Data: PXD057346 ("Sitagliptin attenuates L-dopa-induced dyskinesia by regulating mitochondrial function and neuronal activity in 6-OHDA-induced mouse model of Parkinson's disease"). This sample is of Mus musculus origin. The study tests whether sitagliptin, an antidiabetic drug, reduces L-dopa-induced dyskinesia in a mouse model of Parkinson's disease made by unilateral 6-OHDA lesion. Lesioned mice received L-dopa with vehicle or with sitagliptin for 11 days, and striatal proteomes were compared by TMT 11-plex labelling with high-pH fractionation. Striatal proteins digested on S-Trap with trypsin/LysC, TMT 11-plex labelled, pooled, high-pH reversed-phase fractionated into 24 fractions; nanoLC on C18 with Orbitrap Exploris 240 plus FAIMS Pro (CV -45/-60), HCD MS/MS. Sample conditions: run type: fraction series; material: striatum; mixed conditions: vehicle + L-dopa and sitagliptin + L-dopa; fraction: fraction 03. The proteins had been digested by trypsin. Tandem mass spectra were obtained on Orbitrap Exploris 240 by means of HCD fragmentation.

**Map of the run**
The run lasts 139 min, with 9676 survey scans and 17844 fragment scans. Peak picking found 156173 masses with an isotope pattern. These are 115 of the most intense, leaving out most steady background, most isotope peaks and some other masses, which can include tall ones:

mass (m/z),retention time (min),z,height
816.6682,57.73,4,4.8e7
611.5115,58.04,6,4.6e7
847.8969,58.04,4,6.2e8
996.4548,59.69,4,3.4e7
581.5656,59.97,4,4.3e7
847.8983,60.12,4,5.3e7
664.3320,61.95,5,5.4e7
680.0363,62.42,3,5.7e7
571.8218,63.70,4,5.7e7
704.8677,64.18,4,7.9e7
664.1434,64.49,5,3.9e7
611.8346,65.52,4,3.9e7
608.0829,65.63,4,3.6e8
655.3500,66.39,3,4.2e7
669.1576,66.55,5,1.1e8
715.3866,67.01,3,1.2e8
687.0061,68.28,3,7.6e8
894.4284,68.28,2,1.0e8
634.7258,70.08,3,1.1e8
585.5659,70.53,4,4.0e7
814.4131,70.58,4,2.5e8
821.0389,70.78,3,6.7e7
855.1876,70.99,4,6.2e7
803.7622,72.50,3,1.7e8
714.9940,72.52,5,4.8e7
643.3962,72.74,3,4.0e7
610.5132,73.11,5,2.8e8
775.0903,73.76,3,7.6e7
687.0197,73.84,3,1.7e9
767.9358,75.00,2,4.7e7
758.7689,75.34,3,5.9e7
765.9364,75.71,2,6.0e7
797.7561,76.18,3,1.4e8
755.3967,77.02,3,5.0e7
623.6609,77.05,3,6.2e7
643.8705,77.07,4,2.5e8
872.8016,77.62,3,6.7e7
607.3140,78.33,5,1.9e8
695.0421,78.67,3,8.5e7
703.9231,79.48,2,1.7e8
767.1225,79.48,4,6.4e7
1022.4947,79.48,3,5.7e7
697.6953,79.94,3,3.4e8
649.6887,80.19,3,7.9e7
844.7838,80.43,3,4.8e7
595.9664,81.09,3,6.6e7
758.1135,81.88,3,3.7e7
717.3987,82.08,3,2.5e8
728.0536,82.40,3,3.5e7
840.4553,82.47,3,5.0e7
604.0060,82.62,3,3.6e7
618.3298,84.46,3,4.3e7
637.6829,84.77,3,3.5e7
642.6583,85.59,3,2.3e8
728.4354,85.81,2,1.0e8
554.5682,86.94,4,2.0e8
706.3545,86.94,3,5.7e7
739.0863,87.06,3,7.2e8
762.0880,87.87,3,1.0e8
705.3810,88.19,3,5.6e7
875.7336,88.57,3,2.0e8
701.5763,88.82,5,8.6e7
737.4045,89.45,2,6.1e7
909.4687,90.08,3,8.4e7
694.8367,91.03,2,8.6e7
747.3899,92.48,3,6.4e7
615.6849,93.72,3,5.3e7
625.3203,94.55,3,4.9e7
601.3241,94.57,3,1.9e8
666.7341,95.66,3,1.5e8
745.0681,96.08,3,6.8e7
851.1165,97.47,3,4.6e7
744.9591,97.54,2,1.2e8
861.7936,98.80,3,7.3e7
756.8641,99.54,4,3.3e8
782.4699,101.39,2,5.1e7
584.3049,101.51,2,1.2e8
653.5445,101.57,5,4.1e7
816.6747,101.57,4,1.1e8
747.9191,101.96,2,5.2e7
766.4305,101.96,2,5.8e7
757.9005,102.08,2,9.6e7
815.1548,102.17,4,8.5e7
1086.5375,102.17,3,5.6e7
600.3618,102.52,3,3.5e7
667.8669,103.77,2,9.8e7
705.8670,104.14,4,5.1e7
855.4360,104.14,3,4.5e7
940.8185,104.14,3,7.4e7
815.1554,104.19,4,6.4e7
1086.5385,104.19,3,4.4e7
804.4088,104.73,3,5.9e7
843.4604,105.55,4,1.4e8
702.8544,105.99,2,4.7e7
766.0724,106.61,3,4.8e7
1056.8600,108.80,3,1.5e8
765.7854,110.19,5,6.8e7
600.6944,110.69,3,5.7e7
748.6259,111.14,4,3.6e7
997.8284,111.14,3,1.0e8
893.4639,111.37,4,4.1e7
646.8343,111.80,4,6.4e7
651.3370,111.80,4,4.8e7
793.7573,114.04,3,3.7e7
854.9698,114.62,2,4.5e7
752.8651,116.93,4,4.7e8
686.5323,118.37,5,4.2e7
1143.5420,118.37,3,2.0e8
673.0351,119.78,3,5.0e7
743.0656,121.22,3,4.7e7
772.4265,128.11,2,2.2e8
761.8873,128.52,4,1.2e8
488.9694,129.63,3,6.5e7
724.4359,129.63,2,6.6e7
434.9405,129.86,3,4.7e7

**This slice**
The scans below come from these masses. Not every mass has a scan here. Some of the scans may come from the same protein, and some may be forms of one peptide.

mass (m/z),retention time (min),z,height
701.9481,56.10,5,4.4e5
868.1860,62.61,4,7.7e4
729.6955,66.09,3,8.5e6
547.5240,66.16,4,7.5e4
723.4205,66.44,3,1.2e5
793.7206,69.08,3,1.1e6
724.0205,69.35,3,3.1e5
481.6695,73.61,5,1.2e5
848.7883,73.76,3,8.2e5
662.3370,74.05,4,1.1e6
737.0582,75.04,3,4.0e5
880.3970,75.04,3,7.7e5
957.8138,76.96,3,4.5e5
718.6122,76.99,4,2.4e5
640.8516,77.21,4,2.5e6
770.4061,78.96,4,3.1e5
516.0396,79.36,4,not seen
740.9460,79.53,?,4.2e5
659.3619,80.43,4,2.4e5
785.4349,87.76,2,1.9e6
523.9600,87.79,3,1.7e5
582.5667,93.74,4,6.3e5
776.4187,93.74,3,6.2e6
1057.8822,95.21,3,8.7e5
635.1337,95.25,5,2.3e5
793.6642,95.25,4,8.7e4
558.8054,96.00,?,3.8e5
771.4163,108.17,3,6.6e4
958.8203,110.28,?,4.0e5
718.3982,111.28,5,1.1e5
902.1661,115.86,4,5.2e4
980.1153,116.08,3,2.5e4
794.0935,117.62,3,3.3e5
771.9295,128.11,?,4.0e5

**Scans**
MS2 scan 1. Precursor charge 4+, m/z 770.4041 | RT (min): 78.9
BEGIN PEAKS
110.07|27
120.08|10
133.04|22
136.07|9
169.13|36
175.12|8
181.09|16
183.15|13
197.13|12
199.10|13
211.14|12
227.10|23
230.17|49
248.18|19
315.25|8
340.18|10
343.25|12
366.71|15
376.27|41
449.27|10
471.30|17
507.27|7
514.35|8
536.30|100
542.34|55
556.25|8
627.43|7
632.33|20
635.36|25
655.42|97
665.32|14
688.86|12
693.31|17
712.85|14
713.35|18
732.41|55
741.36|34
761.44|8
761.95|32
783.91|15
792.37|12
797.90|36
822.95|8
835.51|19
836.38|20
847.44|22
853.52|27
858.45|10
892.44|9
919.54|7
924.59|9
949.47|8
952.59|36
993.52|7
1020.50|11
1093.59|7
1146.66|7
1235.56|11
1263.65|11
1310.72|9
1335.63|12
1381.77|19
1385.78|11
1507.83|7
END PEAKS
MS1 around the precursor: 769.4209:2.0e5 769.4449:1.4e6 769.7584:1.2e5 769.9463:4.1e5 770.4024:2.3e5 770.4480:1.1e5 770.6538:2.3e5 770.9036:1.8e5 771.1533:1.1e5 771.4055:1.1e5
Best candidate: [+229.1629]-IQALPTVPVTEEHVGSGLEC[+57.0215]PVC[+57.0215]K[+229.1629] (confident, 99%)
Protein: E3 ubiquitin-protein ligase RNF126 (Rnf126, Q91YL2)
Matched peaks:
y2 536.30
b4 655.42
y4 732.41
b3 542.34
cleaved tag 230.17
y1 376.27
internal VP-CO 169.13
b7 952.59
imm(H) 110.07
b6 853.52
y3 635.36
imm(C(cam)) 133.04
b6-H2O 835.51
b2 471.30
internal PVTEEH 693.31
internal PT-H2O 181.09
y4++ 366.71
internal PT 199.10
internal LP-CO 183.15
y10 1335.63
internal VP 197.13
internal LP 211.14
b1 343.25
b22-NH3++ 1263.65
y5 892.44
a7 924.59
a1 315.25
b13++ 822.95
internal PVTEE 556.25
a3 514.35
a4 627.43
b12 1507.83

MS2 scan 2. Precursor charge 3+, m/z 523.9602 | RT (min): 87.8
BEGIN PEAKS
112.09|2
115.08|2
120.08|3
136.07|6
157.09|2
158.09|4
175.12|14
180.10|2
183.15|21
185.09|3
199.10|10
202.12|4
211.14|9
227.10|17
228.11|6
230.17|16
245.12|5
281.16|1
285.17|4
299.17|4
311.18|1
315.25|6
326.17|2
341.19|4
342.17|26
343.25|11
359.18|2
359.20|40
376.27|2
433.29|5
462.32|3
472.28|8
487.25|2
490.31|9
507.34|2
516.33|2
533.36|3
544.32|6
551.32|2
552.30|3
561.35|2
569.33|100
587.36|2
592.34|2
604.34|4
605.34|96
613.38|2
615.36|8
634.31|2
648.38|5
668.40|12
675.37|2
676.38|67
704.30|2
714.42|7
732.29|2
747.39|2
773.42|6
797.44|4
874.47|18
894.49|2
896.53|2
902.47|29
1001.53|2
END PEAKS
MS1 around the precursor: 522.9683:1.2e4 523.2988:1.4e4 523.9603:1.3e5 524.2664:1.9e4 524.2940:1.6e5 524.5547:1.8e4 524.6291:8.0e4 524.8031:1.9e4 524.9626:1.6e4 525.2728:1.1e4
Best candidate: [+229.1629]-LFDAPEVPLPSR (confident, 99%)
Protein: Serine/threonine-protein kinase mTOR (Mtor, Q9JLN9)
Matched peaks:
y5 569.33
b3 605.34
b4 676.38
y3 359.20
b6 902.47
y3-NH3 342.17
internal PL-CO 183.15
a6 874.47
internal PE 227.10
cleaved tag 230.17
y1 175.12
y6 668.40
b1 343.25
internal PE-CO 199.10
b2 490.31
internal PL 211.14
y4 472.28
b5 773.42
a1 315.25
a4 648.38
y2-NH3 245.12
y7 797.44
y1-NH3 158.09
y5++ 285.17
y3-H2O 341.19
imm(F) 120.08
internal PS 185.09
a2 462.32
y5-NH3 552.30
imm(R-NH3) 112.09
y8 894.49
y5-H2O 551.32
internal PS-CO 157.09
b7 1001.53
internal PEV 326.17
y3++ 180.10

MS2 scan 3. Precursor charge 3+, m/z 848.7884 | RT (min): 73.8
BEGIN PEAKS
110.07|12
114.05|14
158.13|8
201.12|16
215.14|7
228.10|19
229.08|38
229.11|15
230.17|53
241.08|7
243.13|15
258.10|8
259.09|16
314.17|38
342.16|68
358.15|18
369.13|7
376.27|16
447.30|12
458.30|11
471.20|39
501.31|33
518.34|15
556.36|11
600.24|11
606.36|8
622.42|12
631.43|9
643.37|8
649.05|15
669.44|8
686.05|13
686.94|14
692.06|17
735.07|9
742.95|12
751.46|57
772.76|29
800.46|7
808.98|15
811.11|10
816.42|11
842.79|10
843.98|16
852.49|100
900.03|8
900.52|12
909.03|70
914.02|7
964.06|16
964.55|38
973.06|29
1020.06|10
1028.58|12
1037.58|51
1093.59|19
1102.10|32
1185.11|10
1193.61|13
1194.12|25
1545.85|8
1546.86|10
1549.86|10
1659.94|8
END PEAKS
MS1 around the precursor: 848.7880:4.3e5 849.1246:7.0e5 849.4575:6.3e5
Best candidate: [+42.0106]-ADLEEQLSDEEK[+229.1629]VRIAAK[+229.1629] (confident, 99%)
Protein: F-actin-capping protein subunit alpha-2 (Capza2, P47754)
Matched peaks:
y11++ 852.49
y12++ 909.03
b3 342.16
y9++ 751.46
cleaved tag 230.17
y14++ 1037.58
b4 471.20
y13-NH3++ 964.55
a3 314.17
b2 229.08
y3-NH3 501.31
y15++ 1102.10
y13++ 973.06
y16+++ 772.76
y15-NH3++ 1093.59
internal DLE 358.15
y13-H2O++ 964.06
internal EE 259.09
y1 376.27
internal LS 201.12
y11-NH3++ 843.98
internal LE 243.13
internal DL 229.11
y10++ 808.98
y3 518.34
y8++ 686.94
b1 114.05
y2 447.30
y9-NH3++ 742.95
y7++ 622.42
y14-H2O++ 1028.58
y12-NH3++ 900.52
b5 600.24
p-H2O+++ 842.79
y17+++ 811.11
y15+++ 735.07
y4 631.43
internal EQ 258.10
y12-H2O++ 900.03
internal EE-H2O 241.08
y10-NH3++ 800.46
internal LE-CO 215.14

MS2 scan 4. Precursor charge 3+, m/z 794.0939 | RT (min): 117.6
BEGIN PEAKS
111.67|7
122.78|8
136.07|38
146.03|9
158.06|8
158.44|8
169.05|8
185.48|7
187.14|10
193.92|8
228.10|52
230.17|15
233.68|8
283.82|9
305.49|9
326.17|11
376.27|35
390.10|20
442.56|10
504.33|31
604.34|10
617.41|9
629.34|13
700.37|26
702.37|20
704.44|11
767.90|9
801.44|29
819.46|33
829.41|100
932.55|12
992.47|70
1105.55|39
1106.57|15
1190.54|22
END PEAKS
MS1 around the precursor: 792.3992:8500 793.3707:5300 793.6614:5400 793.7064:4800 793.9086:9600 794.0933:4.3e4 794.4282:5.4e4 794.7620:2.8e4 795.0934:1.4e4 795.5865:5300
Best candidate: [+229.1629]-VENGAEYILETIDSLQK[+229.1629] (confident, 99%)
Protein: SH2B adapter protein 2 (Sh2b2, Q9JID9)
Matched peaks:
b6 829.41
b7 992.47
b8 1105.55
imm(Y) 136.07
y1 376.27
y5 819.46
y2 504.33
b5 700.37
cleaved tag 230.17
b4 629.34
y6 932.55
y4 704.44
y3 617.41

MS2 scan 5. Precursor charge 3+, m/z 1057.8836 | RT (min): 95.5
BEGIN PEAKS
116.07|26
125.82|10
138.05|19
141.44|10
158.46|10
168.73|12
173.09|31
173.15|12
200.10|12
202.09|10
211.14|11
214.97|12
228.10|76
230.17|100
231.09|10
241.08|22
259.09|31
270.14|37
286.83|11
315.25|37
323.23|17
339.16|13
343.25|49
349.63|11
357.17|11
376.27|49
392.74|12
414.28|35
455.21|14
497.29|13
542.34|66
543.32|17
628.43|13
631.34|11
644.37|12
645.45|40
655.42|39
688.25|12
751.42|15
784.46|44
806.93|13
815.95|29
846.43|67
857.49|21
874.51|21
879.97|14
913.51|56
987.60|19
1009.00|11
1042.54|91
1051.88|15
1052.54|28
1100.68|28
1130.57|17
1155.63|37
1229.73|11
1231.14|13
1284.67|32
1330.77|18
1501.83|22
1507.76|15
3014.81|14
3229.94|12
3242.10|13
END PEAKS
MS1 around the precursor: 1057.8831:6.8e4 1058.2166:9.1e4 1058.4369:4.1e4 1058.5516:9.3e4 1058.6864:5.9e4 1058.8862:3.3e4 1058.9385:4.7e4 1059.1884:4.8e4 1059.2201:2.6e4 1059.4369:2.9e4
Best candidate: [+229.1629]-IAQLEEELEEEQGNTELINDRLK[+229.1629] (confident, 99%)
Protein: Myosin-9 (Myh9, Q8VDD5)
Matched peaks:
cleaved tag 230.17
b7 1042.54
b3 542.34
b6 913.51
b1 343.25
y1 376.27
b5 784.46
y3 645.45
b4 655.42
a1 315.25
b8 1155.63
b2 414.28
b9 1284.67
internal EE 259.09
y7 1100.68
y11 1501.83
internal EE-H2O 241.08
y5 874.51
y5-NH3 857.49
y6 987.60
y9 1330.77
y3++ 323.23
p-H2O+++ 1051.88
y11++ 751.42
y13++ 879.97
y12-NH3++ 806.93
y3-NH3 628.43
internal AQ 200.10
y8 1229.73
internal TE 231.09

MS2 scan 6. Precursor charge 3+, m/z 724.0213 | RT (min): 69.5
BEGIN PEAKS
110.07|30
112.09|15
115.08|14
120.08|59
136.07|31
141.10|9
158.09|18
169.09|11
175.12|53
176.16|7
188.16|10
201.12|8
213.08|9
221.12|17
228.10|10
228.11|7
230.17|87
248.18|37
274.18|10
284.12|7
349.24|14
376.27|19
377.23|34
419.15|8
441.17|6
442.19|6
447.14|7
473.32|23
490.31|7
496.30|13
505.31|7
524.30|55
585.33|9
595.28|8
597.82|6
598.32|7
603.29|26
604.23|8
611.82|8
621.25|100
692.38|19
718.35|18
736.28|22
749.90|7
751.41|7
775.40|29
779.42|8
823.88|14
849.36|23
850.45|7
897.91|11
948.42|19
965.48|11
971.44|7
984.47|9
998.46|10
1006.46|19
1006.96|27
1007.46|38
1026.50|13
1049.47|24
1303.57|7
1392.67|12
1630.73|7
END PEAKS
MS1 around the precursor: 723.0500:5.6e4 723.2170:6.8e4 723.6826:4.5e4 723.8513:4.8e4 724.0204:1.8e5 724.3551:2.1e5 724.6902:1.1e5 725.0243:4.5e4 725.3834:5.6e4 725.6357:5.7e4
Best candidate: [+229.1629]-FFPASADRTVIDYN[-17.0265]GER (leaning, 70%)
Protein: Protein disulfide-isomerase (P4hb, P09103), if the peptide is right
Matched peaks:
y5 621.25
cleaved tag 230.17
imm(F) 120.08
b2 524.30
y1 175.12
b1 377.23
imm(Y) 136.07
b12++ 775.40
y10++ 603.29
y9 1049.47
y7 849.36
y6 736.28
y8 948.42
b4 692.38
y1-NH3 158.09
p-NH3+++ 718.35
imm(R-NH3) 112.09
y15++ 823.88
a1 349.24
a2 496.30
internal PA 169.09
b7 965.48
b16++ 998.46
internal PA-CO 141.10
y5-NH3 604.23
internal TV 201.12
b9++ 611.82
b5 779.42
b6 850.45
y11-NH3 1303.57
internal YN[-17.0265]GE 447.14
y4-NH3 441.17
internal PASAD 442.19

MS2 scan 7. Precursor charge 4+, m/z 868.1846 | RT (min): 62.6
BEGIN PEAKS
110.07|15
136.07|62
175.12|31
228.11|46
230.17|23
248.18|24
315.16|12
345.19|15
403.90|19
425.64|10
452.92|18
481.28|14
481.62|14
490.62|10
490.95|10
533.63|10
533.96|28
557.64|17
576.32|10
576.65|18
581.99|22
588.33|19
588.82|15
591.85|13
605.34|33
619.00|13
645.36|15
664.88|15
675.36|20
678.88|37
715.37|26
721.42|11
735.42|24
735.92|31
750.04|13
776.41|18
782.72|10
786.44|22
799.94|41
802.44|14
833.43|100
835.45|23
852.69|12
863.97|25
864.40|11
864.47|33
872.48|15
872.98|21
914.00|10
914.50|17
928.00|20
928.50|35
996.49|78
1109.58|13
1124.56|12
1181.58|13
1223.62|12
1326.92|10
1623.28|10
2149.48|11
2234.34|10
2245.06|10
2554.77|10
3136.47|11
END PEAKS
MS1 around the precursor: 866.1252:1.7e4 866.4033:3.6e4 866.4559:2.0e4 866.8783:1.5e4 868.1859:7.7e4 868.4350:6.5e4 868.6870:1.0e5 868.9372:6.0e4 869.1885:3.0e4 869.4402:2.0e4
Best candidate: [+229.1629]-DIQEHK[+229.1629]FIEAGQYNDNLYGTSVQSVR (confident, 99%)
Protein: Disks large homolog 2 (Dlg2, Q91XM9)
Matched peaks:
y8 833.43
y9 996.49
imm(Y) 136.07
b9++ 799.94
b7++ 678.88
b12++ isotope 928.50
b11++ isotope 864.47
b6++ 605.34
y1 175.12
b8++ isotope 735.92
b4 715.37
b11++ 863.97
b8++ 735.42
cleaved tag 230.17
b10++ 835.45
y6 675.36
b12++ 928.00
y5 588.33
b6+++ 403.90
y7 776.41
b11+++ isotope 576.65
b7+++ 452.92
imm(H) 110.07
b1 345.19
y10 1109.58
b12+++ 619.00
y11 1223.62
internal SVQ 315.16
b9+++ 533.63
b11+++ 576.32
b8+++ 490.62

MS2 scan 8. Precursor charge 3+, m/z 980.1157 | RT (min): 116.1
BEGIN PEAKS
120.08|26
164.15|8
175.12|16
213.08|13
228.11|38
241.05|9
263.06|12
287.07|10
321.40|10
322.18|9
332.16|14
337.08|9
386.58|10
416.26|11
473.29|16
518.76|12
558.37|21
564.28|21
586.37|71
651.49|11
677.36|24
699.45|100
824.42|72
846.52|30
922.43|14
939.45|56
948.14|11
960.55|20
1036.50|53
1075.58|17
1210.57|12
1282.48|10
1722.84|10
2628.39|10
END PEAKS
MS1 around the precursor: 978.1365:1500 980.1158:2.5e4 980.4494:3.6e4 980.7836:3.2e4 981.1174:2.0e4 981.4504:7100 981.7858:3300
Best candidate: [+229.1629]-VSGILFNDEM[+15.9949]DDFSSPN[+0.9840]FINQFR (confident, 99%)
Protein: Glutathione hydrolase 1 proenzyme (Ggt1, Q60928)
Matched peaks:
b5 699.45
y6 824.42
b4 586.37
y7 939.45
y8 1036.50
b6 846.52
imm(F) 120.08
y5 677.36
a4 558.37
y4 564.28
b7 960.55
b8 1075.58
b3 473.29
y1 175.12
y7-NH3 922.43
internal PN[+0.9840] 213.08
y8++ 518.76
internal M[+15.9949]D 263.06
y10 1210.57
b2 416.26
y2 322.18

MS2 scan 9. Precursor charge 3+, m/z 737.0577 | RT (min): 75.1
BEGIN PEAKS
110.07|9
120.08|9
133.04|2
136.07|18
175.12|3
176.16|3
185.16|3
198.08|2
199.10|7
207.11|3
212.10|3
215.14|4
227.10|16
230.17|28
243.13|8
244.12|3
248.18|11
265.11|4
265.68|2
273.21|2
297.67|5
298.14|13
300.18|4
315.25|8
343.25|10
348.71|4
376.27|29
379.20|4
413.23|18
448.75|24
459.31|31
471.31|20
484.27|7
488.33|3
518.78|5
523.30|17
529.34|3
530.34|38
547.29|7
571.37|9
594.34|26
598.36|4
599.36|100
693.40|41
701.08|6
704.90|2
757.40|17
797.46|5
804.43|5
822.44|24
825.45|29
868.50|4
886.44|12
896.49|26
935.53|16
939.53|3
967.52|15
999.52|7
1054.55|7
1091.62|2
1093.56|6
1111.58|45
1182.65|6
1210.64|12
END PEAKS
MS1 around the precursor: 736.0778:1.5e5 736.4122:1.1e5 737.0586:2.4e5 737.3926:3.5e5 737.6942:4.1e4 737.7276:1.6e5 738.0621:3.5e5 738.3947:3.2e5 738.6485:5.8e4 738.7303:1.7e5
Best candidate: [+229.1629]-LQQPEAASGVLEYAM[+15.9949]K[+229.1629] (confident, 99%)
Protein: Serine/threonine-protein kinase mTOR (Mtor, Q9JLN9)
Matched peaks:
b3 599.36
b9 1111.58
y4-CH4SO 693.40
y3-CH4SO 530.34
y2-CH4SO 459.31
y1 376.27
b5 825.45
cleaved tag 230.17
y3 594.34
b6 896.49
y5-CH4SO 822.44
b2 471.31
imm(Y) 136.07
y2 523.30
y4 757.40
internal PE 227.10
y6-CH4SO 935.53
b7 967.52
internal PEA 298.14
y5 886.44
b10 1210.64
b1 343.25
a3 571.37
internal LE 243.13
a1 315.25
internal PE-CO 199.10
y6 999.52
b8 1054.55
b9-H2O 1093.56
a10 1182.65
a5 797.46
y3++ 297.67
a6 868.50
internal LE-CO 215.14
y4++ 379.20
internal SGV 244.12
a7 939.53
y8-CH4SO 1091.62
y3-CH4SO++ 265.68

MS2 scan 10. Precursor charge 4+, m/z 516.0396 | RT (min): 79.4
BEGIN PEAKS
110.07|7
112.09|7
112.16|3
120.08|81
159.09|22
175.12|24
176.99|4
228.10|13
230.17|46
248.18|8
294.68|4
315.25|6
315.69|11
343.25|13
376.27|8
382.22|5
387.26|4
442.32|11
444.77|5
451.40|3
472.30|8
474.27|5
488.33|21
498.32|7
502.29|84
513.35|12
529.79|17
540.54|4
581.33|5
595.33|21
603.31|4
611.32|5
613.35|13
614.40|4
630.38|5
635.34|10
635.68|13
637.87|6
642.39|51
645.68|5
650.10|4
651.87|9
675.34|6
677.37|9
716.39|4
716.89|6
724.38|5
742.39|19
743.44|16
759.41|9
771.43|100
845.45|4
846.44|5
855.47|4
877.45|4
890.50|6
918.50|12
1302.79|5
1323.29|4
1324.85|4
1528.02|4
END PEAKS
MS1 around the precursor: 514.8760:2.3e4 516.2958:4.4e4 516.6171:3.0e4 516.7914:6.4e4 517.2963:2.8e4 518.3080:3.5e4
Best candidate: [+229.1629]-VSK[+229.1629]DDWLEWLRR (fairly confident, 90%)
Protein: Serine/threonine-protein kinase mTOR (Mtor, Q9JLN9)
Matched peaks:
b5++ 502.29
cleaved tag 230.17
y1 175.12
imm(W) 159.09
b6++ 595.33
y5-NH3 742.39
y7++ 529.79
y4-NH3 613.35
y4++ 315.69
b7++ 651.87
y5 759.41
imm(R-NH3) 112.09
internal SK[+229.1629]DD 675.34
b8++ isotope 716.89
y4 630.38
b4++ 444.77
y6-NH3 855.47
b3++ 387.26
b8++ 716.39

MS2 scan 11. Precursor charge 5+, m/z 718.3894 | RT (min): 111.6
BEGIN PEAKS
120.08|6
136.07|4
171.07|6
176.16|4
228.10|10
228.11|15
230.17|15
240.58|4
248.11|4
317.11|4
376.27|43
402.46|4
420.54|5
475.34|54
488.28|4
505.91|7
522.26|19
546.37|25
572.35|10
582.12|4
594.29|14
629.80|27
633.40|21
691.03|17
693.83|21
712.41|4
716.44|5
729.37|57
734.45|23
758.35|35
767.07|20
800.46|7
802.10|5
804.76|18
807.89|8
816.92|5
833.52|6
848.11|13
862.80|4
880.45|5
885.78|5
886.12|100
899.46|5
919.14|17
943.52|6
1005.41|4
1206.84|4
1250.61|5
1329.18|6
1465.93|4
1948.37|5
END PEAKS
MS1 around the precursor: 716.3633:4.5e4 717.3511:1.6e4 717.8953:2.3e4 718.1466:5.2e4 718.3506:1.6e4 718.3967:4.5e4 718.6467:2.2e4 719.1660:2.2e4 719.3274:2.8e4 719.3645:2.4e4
Best candidate: [+229.1629]-AEPSRGTDSGAQEVVK[+229.1629]DILEDVVTSAVK[+229.1629] (confident, 99%)
Protein: Brefeldin A-inhibited guanine nucleotide-exchange protein 2 (Arfgef2, A2A5R2)
Matched peaks:
b21+++ 886.12
b17+++ 729.37
y2 475.34
y1 376.27
b13++ 758.35
b11++ 629.80
y3 546.37
y5 734.45
y4 633.40
b12++ 693.83
b18+++ 767.07
b8++ 522.26
b19+++ 804.76
b16+++ 691.03
b22+++ 919.14
cleaved tag 230.17
b10++ 594.29
internal VK[+229.1629]D 572.35
b14++ 807.89
y6 833.52
y5-H2O 716.44

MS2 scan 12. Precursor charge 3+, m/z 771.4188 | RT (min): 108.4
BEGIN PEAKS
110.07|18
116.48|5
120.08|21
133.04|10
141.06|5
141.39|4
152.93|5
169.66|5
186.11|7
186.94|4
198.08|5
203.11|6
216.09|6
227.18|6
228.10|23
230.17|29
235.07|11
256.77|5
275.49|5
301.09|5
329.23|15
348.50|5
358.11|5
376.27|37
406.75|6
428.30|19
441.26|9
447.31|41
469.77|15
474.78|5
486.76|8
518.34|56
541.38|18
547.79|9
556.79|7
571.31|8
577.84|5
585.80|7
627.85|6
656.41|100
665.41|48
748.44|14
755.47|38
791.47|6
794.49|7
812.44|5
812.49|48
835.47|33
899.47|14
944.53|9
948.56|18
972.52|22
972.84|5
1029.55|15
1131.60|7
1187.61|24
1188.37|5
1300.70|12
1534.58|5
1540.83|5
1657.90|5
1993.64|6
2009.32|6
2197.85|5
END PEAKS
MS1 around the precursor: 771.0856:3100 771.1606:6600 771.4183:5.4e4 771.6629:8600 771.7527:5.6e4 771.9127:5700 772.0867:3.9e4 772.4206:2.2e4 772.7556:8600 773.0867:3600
Best candidate: [+229.1629]-VVLDVGC[+57.0215]GTGILSM[+15.9949]FAAK[+229.1629] (confident, 99%)
Protein: Protein arginine N-methyltransferase 3 (Prmt3, Q922H1)
Matched peaks:
b4 656.41
y3 518.34
y4 665.41
b6 812.49
y2 447.31
b5 755.47
y1 376.27
y6-CH4SO 835.47
cleaved tag 230.17
b10 1187.61
b7 972.52
imm(F) 120.08
b2 428.30
b3 541.38
y7-CH4SO 948.56
b8 1029.55
b1 329.23
y5-CH4SO 748.44
y6 899.47
b11 1300.70
internal SM[+15.9949] 235.07
imm(C(cam)) 133.04
a7 944.53
b6-H2O 794.49
internal GTG 216.09
internal GTG-H2O 198.08
y5 812.44

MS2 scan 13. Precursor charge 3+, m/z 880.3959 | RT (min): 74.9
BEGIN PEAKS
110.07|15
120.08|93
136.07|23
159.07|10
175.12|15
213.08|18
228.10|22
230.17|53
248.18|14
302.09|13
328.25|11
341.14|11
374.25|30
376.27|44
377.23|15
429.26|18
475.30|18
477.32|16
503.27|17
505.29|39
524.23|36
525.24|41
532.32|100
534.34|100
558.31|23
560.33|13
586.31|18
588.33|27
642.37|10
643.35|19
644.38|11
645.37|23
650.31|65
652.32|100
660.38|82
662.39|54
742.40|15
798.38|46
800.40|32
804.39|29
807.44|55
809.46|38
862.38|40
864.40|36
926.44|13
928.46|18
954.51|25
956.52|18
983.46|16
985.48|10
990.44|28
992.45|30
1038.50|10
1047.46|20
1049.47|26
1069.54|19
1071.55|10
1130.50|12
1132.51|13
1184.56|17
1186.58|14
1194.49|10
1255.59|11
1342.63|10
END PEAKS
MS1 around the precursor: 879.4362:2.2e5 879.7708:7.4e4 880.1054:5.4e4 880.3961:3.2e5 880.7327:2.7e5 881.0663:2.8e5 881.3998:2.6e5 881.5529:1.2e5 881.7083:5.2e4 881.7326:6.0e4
Best candidate: not identified

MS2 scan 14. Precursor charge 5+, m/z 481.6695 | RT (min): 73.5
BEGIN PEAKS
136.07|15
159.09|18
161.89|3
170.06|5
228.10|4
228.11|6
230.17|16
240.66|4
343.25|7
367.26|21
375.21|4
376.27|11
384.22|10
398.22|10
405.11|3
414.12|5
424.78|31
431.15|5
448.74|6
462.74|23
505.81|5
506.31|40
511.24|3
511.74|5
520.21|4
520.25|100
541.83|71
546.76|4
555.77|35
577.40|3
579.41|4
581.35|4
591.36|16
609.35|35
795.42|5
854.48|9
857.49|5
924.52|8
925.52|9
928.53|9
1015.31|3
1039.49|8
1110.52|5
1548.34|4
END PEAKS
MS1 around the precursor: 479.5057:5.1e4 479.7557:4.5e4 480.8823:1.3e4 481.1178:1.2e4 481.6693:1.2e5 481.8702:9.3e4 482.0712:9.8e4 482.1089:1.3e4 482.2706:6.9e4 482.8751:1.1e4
Best candidate: [+229.1629]-LHEWEDALVAYDK[+229.1629]K[+229.1629] (confident, 99%)
Protein: Serine/threonine-protein kinase mTOR (Mtor, Q9JLN9)
Matched peaks:
b6++ 520.25
y5++ 541.83
y4++ 506.31
b3 609.35
b7++ 555.77
y3++ 424.78
b5++ 462.74
y2++ 367.26
imm(W) 159.09
y6++ 591.36
cleaved tag 230.17
imm(Y) 136.07
y1 376.27
b4++ 398.22
b6 1039.49
b1 343.25
internal WED 431.15
b7 1110.52
b4 795.42
a3 581.35
b7-H2O++ 546.76
b2++ 240.66
b6-H2O++ 511.24

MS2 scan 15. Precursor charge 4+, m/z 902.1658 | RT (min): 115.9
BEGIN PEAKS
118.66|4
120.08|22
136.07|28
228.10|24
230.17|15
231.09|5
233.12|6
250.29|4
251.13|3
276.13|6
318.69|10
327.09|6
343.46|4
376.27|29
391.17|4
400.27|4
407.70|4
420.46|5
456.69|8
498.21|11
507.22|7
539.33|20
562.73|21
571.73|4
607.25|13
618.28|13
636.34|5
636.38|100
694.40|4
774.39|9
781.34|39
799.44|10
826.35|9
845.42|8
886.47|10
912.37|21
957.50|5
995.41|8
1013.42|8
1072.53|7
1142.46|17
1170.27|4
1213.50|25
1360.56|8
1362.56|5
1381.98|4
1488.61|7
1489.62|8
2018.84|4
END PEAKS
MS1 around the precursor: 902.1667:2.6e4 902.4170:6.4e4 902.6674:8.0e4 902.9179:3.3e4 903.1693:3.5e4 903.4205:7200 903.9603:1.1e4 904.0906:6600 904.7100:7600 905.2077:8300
Best candidate: [+229.1629]-GC[+57.0215]GGGYMTEAFQYIIDNGGIEADASYPYK[+229.1629] (fairly confident, 90%)
Protein: Cathepsin S (Ctss, O70370)
Matched peaks:
y3 636.38
b6 781.34
y1 376.27
imm(Y) 136.07
b10 1213.50
imm(F) 120.08
b7 912.37
y2 539.33
b9 1142.46
cleaved tag 230.17
b5 618.28
y3++ 318.69
y5 886.47
y4 799.44
b8-H2O 995.41
b12 isotope 1489.62
b11 1360.56
b8 1013.42
y7 1072.53
b12 1488.61
internal FQ 276.13
internal TE 231.09
y6 957.50

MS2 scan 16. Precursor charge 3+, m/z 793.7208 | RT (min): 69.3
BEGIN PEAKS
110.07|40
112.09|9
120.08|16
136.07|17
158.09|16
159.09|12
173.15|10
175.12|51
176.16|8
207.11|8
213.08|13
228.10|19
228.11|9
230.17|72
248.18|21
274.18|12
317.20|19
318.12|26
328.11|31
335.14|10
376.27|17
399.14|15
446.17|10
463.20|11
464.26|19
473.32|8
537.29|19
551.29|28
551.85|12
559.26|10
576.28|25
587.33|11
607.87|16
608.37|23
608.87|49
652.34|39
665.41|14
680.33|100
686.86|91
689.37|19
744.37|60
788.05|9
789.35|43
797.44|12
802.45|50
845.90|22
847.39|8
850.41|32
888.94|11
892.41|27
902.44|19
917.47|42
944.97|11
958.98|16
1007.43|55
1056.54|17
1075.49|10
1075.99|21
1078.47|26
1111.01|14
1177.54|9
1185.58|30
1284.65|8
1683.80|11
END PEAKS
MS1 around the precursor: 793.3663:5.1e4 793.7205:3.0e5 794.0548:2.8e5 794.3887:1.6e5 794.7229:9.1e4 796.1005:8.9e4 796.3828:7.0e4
Best candidate: [+229.1629]-SFSEPDDAVERDIILQC[+57.0215]R (confident, 99%)
Protein: MKIAA0858 protein (Lmo7, Q6ZQ32)
Matched peaks:
b4 680.33
y11++ 686.86
cleaved tag 230.17
y12++ 744.37
b7 1007.43
y1 175.12
y6 802.45
b12++ 789.35
y7 917.47
a4 652.34
y14++ 850.41
internal PDD 328.11
y9-NH3 1185.58
b3 551.29
b6 892.41
y2-NH3 318.12
b8 1078.47
y4 576.28
b13++ 845.90
b1 317.20
y8++ 537.29
b14++ 902.44
y5 689.37
b2 464.26
y8-NH3 1056.54
b15++ 958.98
imm(F) 120.08
y1-NH3 158.09
internal PDDA 399.14
internal PD 213.08
y3 463.20
y3-NH3 446.17
y4-NH3 559.26
y2 335.14
imm(R-NH3) 112.09
p-NH3+++ 788.05
b9 1177.54
y10-NH3 1284.65

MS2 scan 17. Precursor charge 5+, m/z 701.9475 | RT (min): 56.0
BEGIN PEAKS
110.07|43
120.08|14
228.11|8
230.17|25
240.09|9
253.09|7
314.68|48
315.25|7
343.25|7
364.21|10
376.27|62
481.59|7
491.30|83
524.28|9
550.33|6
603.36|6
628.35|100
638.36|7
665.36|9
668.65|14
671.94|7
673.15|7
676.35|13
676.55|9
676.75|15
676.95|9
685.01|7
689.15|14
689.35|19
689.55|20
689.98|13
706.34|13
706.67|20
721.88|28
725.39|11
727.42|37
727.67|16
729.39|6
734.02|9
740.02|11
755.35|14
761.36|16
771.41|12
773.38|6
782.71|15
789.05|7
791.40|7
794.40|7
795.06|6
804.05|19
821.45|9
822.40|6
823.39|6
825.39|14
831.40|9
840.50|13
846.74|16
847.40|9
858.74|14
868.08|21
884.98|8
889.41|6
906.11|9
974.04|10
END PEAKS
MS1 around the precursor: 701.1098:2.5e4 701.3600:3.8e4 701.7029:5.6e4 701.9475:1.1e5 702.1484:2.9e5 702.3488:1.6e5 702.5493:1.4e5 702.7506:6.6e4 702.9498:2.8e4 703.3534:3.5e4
Best candidate: [+229.1629]-ISSM[+15.9949]EGERLREEM[+15.9949]EEITQQQLVHDK[+229.1629] (fairly confident, 90%)
Protein: Serine/threonine-protein kinase mTOR (Mtor, Q9JLN9)
Matched peaks:
y3 628.35
y2 491.30
y1 376.27
y3++ 314.68
imm(H) 110.07
y4 727.42
cleaved tag 230.17
p-CH4SO^5 2nd isotope 689.55
p-CH4SO^5 isotope 689.35
b18+++ 804.05
b16+++ 727.67
b17+++ 761.36
p-CH4SO^5 689.15
b15+++ 689.98
y5 840.50
y4++ 364.21
a1 315.25
b1 343.25
internal HD 253.09
b12-NH3++ 823.39
b5-CH4SO 729.39
b20+++ 889.41

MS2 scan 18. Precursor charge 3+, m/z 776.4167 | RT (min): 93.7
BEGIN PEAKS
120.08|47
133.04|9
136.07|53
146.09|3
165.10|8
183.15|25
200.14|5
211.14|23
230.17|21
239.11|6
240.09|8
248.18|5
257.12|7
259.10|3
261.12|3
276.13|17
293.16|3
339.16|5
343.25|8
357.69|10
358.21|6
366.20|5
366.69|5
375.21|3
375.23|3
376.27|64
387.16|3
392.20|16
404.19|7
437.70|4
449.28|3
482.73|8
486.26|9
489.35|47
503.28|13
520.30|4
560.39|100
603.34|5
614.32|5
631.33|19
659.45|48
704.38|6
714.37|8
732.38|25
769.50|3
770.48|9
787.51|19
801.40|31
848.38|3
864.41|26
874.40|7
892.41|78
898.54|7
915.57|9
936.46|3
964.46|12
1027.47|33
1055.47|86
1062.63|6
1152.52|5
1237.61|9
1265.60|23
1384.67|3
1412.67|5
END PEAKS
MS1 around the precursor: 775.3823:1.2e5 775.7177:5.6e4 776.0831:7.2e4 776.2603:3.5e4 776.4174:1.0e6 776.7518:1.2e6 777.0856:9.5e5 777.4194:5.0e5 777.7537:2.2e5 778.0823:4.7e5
Best candidate: [+229.1629]-LC[+57.0215]QTC[+57.0215]YPLFQQVAIK[+229.1629] (confident, 99%)
Protein: Osteopetrosis-associated transmembrane protein 1 (Ostm1, Q8BGT0)
Matched peaks:
y3 560.39
b6 1055.47
b5 892.41
y1 376.27
imm(Y) 136.07
y4 659.45
y2 489.35
imm(F) 120.08
a6 1027.47
a5 864.41
internal PL-CO 183.15
b4 732.38
internal PL 211.14
b8 1265.60
cleaved tag 230.17
b3 631.33
y5 787.51
internal FQ 276.13
b2 503.28
y6 915.57
y5-NH3 770.48
internal PLFQ 486.26
imm(C(cam)) 133.04
a8 1237.61
b4-H2O 714.37
b1 343.25
internal QQ 257.12
y6-NH3 898.54
b5-H2O 874.40
internal FQQ 404.19
a4 704.38
y7 1062.63
internal PLF 358.21
a3 603.34
b9 1412.67
b7 1152.52
internal PLFQQ 614.32
internal YP 261.12
a9 1384.67

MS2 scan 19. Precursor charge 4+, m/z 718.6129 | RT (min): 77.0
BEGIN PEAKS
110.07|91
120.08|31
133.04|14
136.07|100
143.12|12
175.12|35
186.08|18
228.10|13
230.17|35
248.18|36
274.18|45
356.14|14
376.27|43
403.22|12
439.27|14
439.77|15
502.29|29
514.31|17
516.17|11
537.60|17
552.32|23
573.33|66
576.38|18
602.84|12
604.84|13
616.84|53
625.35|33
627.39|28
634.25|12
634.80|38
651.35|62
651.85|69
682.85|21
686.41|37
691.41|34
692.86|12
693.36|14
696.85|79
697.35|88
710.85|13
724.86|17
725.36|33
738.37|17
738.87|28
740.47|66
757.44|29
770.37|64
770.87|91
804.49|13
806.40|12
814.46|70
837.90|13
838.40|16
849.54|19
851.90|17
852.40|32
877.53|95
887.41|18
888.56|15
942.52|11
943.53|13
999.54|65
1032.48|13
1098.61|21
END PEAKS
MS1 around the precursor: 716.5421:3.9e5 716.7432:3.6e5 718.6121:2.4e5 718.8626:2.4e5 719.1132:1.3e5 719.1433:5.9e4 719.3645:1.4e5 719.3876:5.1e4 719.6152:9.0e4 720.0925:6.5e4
Best candidate: [+229.1629]-VGQILHPEEC[+57.0215]M[+15.9949]YAVGQGALAVEVR (confident, 99%)
Protein: Porphobilinogen deaminase (Hmbs, P22907)
Matched peaks:
imm(Y) 136.07
b6 877.53
imm(H) 110.07
b11++ isotope 770.87
b10++ isotope 697.35
b10++ 696.85
y8 814.46
y5 573.33
b5 740.47
y10 999.54
b11++ 770.37
b9++ 616.84
y2 274.18
y6 686.41
cleaved tag 230.17
y1 175.12
b12++ isotope 852.40
y4 502.29
y7 757.44
b4 627.39
b8++ 552.32
y11 1098.61
a6 849.54
b13++ 887.41
internal GQ 186.08
b12++ 851.90
b3 514.31
b6++ isotope 439.77
imm(C(cam)) 133.04
b6++ 439.27
internal PEE 356.14
y9 isotope 943.53
y3 403.22
y9 942.52
internal PEEC[+57.0215] 516.17

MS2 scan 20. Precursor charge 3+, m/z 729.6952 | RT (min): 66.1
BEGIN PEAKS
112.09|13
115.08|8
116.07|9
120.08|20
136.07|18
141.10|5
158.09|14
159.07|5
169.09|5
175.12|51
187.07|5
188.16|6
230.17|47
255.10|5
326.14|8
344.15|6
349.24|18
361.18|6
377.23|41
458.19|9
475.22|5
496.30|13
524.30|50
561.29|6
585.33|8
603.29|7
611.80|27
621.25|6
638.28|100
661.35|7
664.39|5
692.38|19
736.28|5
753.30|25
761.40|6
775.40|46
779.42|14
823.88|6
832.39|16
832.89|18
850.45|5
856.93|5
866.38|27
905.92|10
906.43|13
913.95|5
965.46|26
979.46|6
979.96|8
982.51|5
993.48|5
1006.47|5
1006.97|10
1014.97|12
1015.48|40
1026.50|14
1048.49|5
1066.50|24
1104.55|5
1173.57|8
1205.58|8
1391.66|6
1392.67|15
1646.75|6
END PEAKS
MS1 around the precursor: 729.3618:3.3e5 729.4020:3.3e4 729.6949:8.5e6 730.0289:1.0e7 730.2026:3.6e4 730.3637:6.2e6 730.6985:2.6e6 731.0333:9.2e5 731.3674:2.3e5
Best candidate: [+229.1629]-FFPASADRTVIDYNGER (confident, 99%)
Protein: Protein disulfide-isomerase (P4hb, P09103)
Matched peaks:
y5 638.28
y1 175.12
b2 524.30
cleaved tag 230.17
b12++ 775.40
b1 377.23
y7 866.38
y10++ 611.80
y6 753.30
y9 1066.50
imm(F) 120.08
b4 692.38
imm(Y) 136.07
a1 349.24
y15++ isotope 832.89
y15++ 832.39
b5 779.42
y1-NH3 158.09
imm(R-NH3) 112.09
a2 496.30
y16++ isotope 906.43
y16++ 905.92
y4-NH3 458.19
y10-NH3 1205.58
b10++ 661.35
y10-NH3++ 603.29
b5-H2O 761.40
y5-NH3 621.25
y3 361.18
b8++ 561.29
y3-NH3 344.15
y15-NH3++ 823.88
y15-NH3 1646.75
b6 850.45
internal AS 159.07
y9-H2O 1048.49
internal PA 169.09
b8-NH3 1104.55
b14++ 913.95
internal AD 187.07
y4 475.22
internal PA-CO 141.10
a4 664.39
b13++ 856.93
y6-NH3 736.28

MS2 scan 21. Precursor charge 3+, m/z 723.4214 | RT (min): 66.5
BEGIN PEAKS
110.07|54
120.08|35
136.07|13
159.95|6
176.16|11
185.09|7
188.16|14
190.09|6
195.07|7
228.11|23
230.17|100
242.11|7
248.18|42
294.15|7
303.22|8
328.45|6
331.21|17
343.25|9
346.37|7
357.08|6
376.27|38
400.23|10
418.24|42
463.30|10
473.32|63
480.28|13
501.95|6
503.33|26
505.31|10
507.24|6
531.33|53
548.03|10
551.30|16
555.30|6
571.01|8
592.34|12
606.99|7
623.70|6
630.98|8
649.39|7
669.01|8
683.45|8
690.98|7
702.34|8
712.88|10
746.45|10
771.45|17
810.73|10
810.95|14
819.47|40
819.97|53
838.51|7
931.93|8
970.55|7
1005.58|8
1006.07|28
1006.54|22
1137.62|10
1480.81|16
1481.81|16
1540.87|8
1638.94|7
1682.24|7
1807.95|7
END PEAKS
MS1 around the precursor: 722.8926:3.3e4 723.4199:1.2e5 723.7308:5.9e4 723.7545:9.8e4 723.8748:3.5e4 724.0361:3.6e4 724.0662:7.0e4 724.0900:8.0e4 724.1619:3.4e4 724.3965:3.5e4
Best candidate: [+229.1629]-TSLPPISPGRYSPIPK[+229.1629] (fairly confident, 90%)
Protein: Disks large homolog 2 (Dlg2, Q91XM9)
Matched peaks:
cleaved tag 230.17
y2 473.32
b3 531.33
y13++ isotope 819.97
b2 418.24
y13++ 819.47
y1 376.27
a3 503.33
b1 331.21
y13-NH3++ 810.95
imm(Y) 136.07
b2-H2O 400.23
y4 683.45
y12 1540.87
a1 303.22
b6 838.51
internal SPG 242.11

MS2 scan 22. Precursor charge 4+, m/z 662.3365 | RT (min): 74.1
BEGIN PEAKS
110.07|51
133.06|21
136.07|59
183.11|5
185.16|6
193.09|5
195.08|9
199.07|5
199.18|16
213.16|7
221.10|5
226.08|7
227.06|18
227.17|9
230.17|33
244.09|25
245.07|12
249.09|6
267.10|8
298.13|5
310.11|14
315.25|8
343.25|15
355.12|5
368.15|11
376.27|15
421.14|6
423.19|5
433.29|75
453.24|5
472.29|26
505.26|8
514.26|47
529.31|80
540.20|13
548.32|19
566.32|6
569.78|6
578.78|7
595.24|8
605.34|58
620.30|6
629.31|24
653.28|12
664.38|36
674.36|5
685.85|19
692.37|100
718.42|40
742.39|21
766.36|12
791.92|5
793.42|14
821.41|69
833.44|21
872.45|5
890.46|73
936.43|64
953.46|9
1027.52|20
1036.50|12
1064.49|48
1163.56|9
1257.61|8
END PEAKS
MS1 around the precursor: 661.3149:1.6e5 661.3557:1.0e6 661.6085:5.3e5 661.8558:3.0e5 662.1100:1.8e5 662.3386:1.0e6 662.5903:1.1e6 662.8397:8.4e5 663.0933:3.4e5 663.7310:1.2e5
Best candidate: [+229.1629]-IEGYEDQVLITEHGDLGN[+0.9840]GK[+229.1629] (confident, 99%)
Protein: F-actin-capping protein subunit alpha-2 (Capza2, P47754)
Matched peaks:
b4 692.37
b3 529.31
y2 433.29
y7 890.46
b5 821.41
b6 936.43
imm(Y) 136.07
y4 605.34
imm(H) 110.07
b7 1064.49
y8++ 514.26
y5 718.42
a4 664.38
cleaved tag 230.17
b2 472.29
internal DQ 244.09
y10++ 629.31
y6 833.44
y12++ 742.39
y8 1027.52
y11++ 685.85
y3 548.32
internal ED-H2O 227.06
internal LI-CO 199.18
y1 376.27
b1 343.25
internal HGD 310.11
a5 793.42
a7 1036.50
internal ED 245.07
internal TEH 368.15
internal HG 195.08
internal LI 227.17
b8 1163.56
a1 315.25
y8-H2O++ 505.26
internal EH 267.10
y10 1257.61
y9++ 578.78
internal VL 213.16
internal EH-H2O 249.09
internal VL-CO 185.16
y10-H2O++ 620.30
y9-H2O++ 569.78
b4-H2O 674.36
y13++ 791.92
y7-H2O 872.45
internal HGDL 423.19

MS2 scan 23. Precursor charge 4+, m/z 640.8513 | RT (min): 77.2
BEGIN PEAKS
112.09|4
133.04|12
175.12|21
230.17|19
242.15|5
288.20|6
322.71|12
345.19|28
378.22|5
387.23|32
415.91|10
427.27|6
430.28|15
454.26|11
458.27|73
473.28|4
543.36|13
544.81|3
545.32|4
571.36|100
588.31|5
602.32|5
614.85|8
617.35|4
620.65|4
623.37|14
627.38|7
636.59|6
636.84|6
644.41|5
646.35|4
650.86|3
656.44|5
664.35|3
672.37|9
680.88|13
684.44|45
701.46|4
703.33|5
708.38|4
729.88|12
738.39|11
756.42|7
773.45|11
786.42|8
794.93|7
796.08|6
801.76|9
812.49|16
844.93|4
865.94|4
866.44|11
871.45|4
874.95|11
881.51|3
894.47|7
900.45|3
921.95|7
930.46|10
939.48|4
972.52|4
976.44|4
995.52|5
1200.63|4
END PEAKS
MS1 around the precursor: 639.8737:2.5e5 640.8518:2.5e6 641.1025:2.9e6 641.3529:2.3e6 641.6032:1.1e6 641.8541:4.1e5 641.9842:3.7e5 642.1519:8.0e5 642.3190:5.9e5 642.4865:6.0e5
Best candidate: [+229.1629]-DLILQC[+57.0215]LDDK[+229.1629]DESIRLR (confident, 99%)
Protein: AP-3 complex subunit delta-1 (Ap3d1, O54774)
Matched peaks:
b3 571.36
b2 458.27
b4 684.44
y6++ 387.23
b1 345.19
y1 175.12
cleaved tag 230.17
b5 812.49
a2 430.28
y8++ 623.37
a3 543.36
y9++ 680.88
y5++ 322.71
imm(C(cam)) 133.04
y10-NH3++ 729.88
y12-NH3++ 866.44
y6 773.45
y10++ 738.39
y9+++ 454.26
y12++ 874.95
y8+++ 415.91
y13-NH3++ 930.46
y9-NH3++ 672.37
y11-NH3++ 786.42
y8-NH3++ 614.85
b11++ 894.47
y6-NH3 756.42
y5-NH3 627.38
y11++ 794.93
p-NH3++++ 636.59
y2 288.20
p-NH3++++ isotope 636.84
y3-NH3 427.27
y5 644.41
internal DDK[+229.1629] 588.31
internal LQ 242.15
y14++ 995.52
y6-H2O++ 378.22
a4 656.44
internal DDK[+229.1629]D 703.33
y7-NH3 871.45
internal DK[+229.1629] 473.28
imm(R-NH3) 112.09
b8 1200.63
y12-H2O++ 865.94
b6 972.52

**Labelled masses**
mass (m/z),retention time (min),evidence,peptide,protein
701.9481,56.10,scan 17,[+229.1629]-ISSM[+15.9949]EGERLREEM[+15.9949]EEITQQQLVHDK[+229.1629],Mtor
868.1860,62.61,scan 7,[+229.1629]-DIQEHK[+229.1629]FIEAGQYNDNLYGTSVQSVR,Dlg2
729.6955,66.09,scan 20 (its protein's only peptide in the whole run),[+229.1629]-FFPASADRTVIDYNGER,P4hb (rests on one peptide)
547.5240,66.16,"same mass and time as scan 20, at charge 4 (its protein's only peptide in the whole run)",[+229.1629]-FFPASADRTVIDYNGER,P4hb (rests on one peptide)
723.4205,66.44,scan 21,[+229.1629]-TSLPPISPGRYSPIPK[+229.1629],Dlg2
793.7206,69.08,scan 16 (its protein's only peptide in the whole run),[+229.1629]-SFSEPDDAVERDIILQC[+57.0215]R,Lmo7 (rests on one peptide)
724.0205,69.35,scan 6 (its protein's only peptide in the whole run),[+229.1629]-FFPASADRTVIDYN[-17.0265]GER (uncertain),"P4hb, if the peptide is right (rests on one peptide)"
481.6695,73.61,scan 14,[+229.1629]-LHEWEDALVAYDK[+229.1629]K[+229.1629],Mtor
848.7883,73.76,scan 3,[+42.0106]-ADLEEQLSDEEK[+229.1629]VRIAAK[+229.1629],Capza2
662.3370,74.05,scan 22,[+229.1629]-IEGYEDQVLITEHGDLGN[+0.9840]GK[+229.1629],Capza2
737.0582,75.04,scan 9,[+229.1629]-LQQPEAASGVLEYAM[+15.9949]K[+229.1629],Mtor
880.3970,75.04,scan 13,no label,-
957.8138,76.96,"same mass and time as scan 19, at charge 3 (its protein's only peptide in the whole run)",[+229.1629]-VGQILHPEEC[+57.0215]M[+15.9949]YAVGQGALAVEVR,Hmbs (rests on one peptide)
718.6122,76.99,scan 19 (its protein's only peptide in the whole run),[+229.1629]-VGQILHPEEC[+57.0215]M[+15.9949]YAVGQGALAVEVR,Hmbs (rests on one peptide)
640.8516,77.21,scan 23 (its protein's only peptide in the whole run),[+229.1629]-DLILQC[+57.0215]LDDK[+229.1629]DESIRLR,Ap3d1 (rests on one peptide)
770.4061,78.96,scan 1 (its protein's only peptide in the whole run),[+229.1629]-IQALPTVPVTEEHVGSGLEC[+57.0215]PVC[+57.0215]K[+229.1629],Rnf126 (rests on one peptide)
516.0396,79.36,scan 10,[+229.1629]-VSK[+229.1629]DDWLEWLRR,Mtor
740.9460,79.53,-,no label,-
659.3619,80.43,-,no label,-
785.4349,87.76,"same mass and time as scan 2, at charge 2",[+229.1629]-LFDAPEVPLPSR,Mtor
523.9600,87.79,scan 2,[+229.1629]-LFDAPEVPLPSR,Mtor
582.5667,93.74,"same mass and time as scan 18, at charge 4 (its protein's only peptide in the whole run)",[+229.1629]-LC[+57.0215]QTC[+57.0215]YPLFQQVAIK[+229.1629],Ostm1 (rests on one peptide)
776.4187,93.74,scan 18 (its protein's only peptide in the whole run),[+229.1629]-LC[+57.0215]QTC[+57.0215]YPLFQQVAIK[+229.1629],Ostm1 (rests on one peptide)
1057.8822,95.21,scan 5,[+229.1629]-IAQLEEELEEEQGNTELINDRLK[+229.1629],Myh9
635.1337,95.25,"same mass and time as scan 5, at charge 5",[+229.1629]-IAQLEEELEEEQGNTELINDRLK[+229.1629],Myh9
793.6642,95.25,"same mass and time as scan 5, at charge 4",[+229.1629]-IAQLEEELEEEQGNTELINDRLK[+229.1629],Myh9
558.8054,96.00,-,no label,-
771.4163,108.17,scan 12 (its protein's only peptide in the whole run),[+229.1629]-VVLDVGC[+57.0215]GTGILSM[+15.9949]FAAK[+229.1629],Prmt3 (rests on one peptide)
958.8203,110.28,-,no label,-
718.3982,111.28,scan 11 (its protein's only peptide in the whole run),[+229.1629]-AEPSRGTDSGAQEVVK[+229.1629]DILEDVVTSAVK[+229.1629],Arfgef2 (rests on one peptide)
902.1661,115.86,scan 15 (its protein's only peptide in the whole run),[+229.1629]-GC[+57.0215]GGGYMTEAFQYIIDNGGIEADASYPYK[+229.1629],Ctss (rests on one peptide)
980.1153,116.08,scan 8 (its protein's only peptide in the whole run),[+229.1629]-VSGILFNDEM[+15.9949]DDFSSPN[+0.9840]FINQFR,Ggt1 (rests on one peptide)
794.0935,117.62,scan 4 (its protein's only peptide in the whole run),[+229.1629]-VENGAEYILETIDSLQK[+229.1629],Sh2b2 (rests on one peptide)
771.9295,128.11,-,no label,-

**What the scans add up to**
- Scans 2, 9, 10, 14 and 17: 5 peptides of Serine/threonine-protein kinase mTOR (Mtor, Q9JLN9). These scans cover residues 274-298, 1121-1132, 1275-1286, 1423-1438 and 1453-1466 of its 2549 residues.
- Scans 3 and 22: 2 peptides of F-actin-capping protein subunit alpha-2 (Capza2, P47754). These scans cover residues 2-19 and 67-86 of its 286 residues.
- Scans 7 and 21: 2 peptides of Disks large homolog 2 (Dlg2, Q91XM9). These scans cover residues 317-332 and 720-745 of its 852 residues.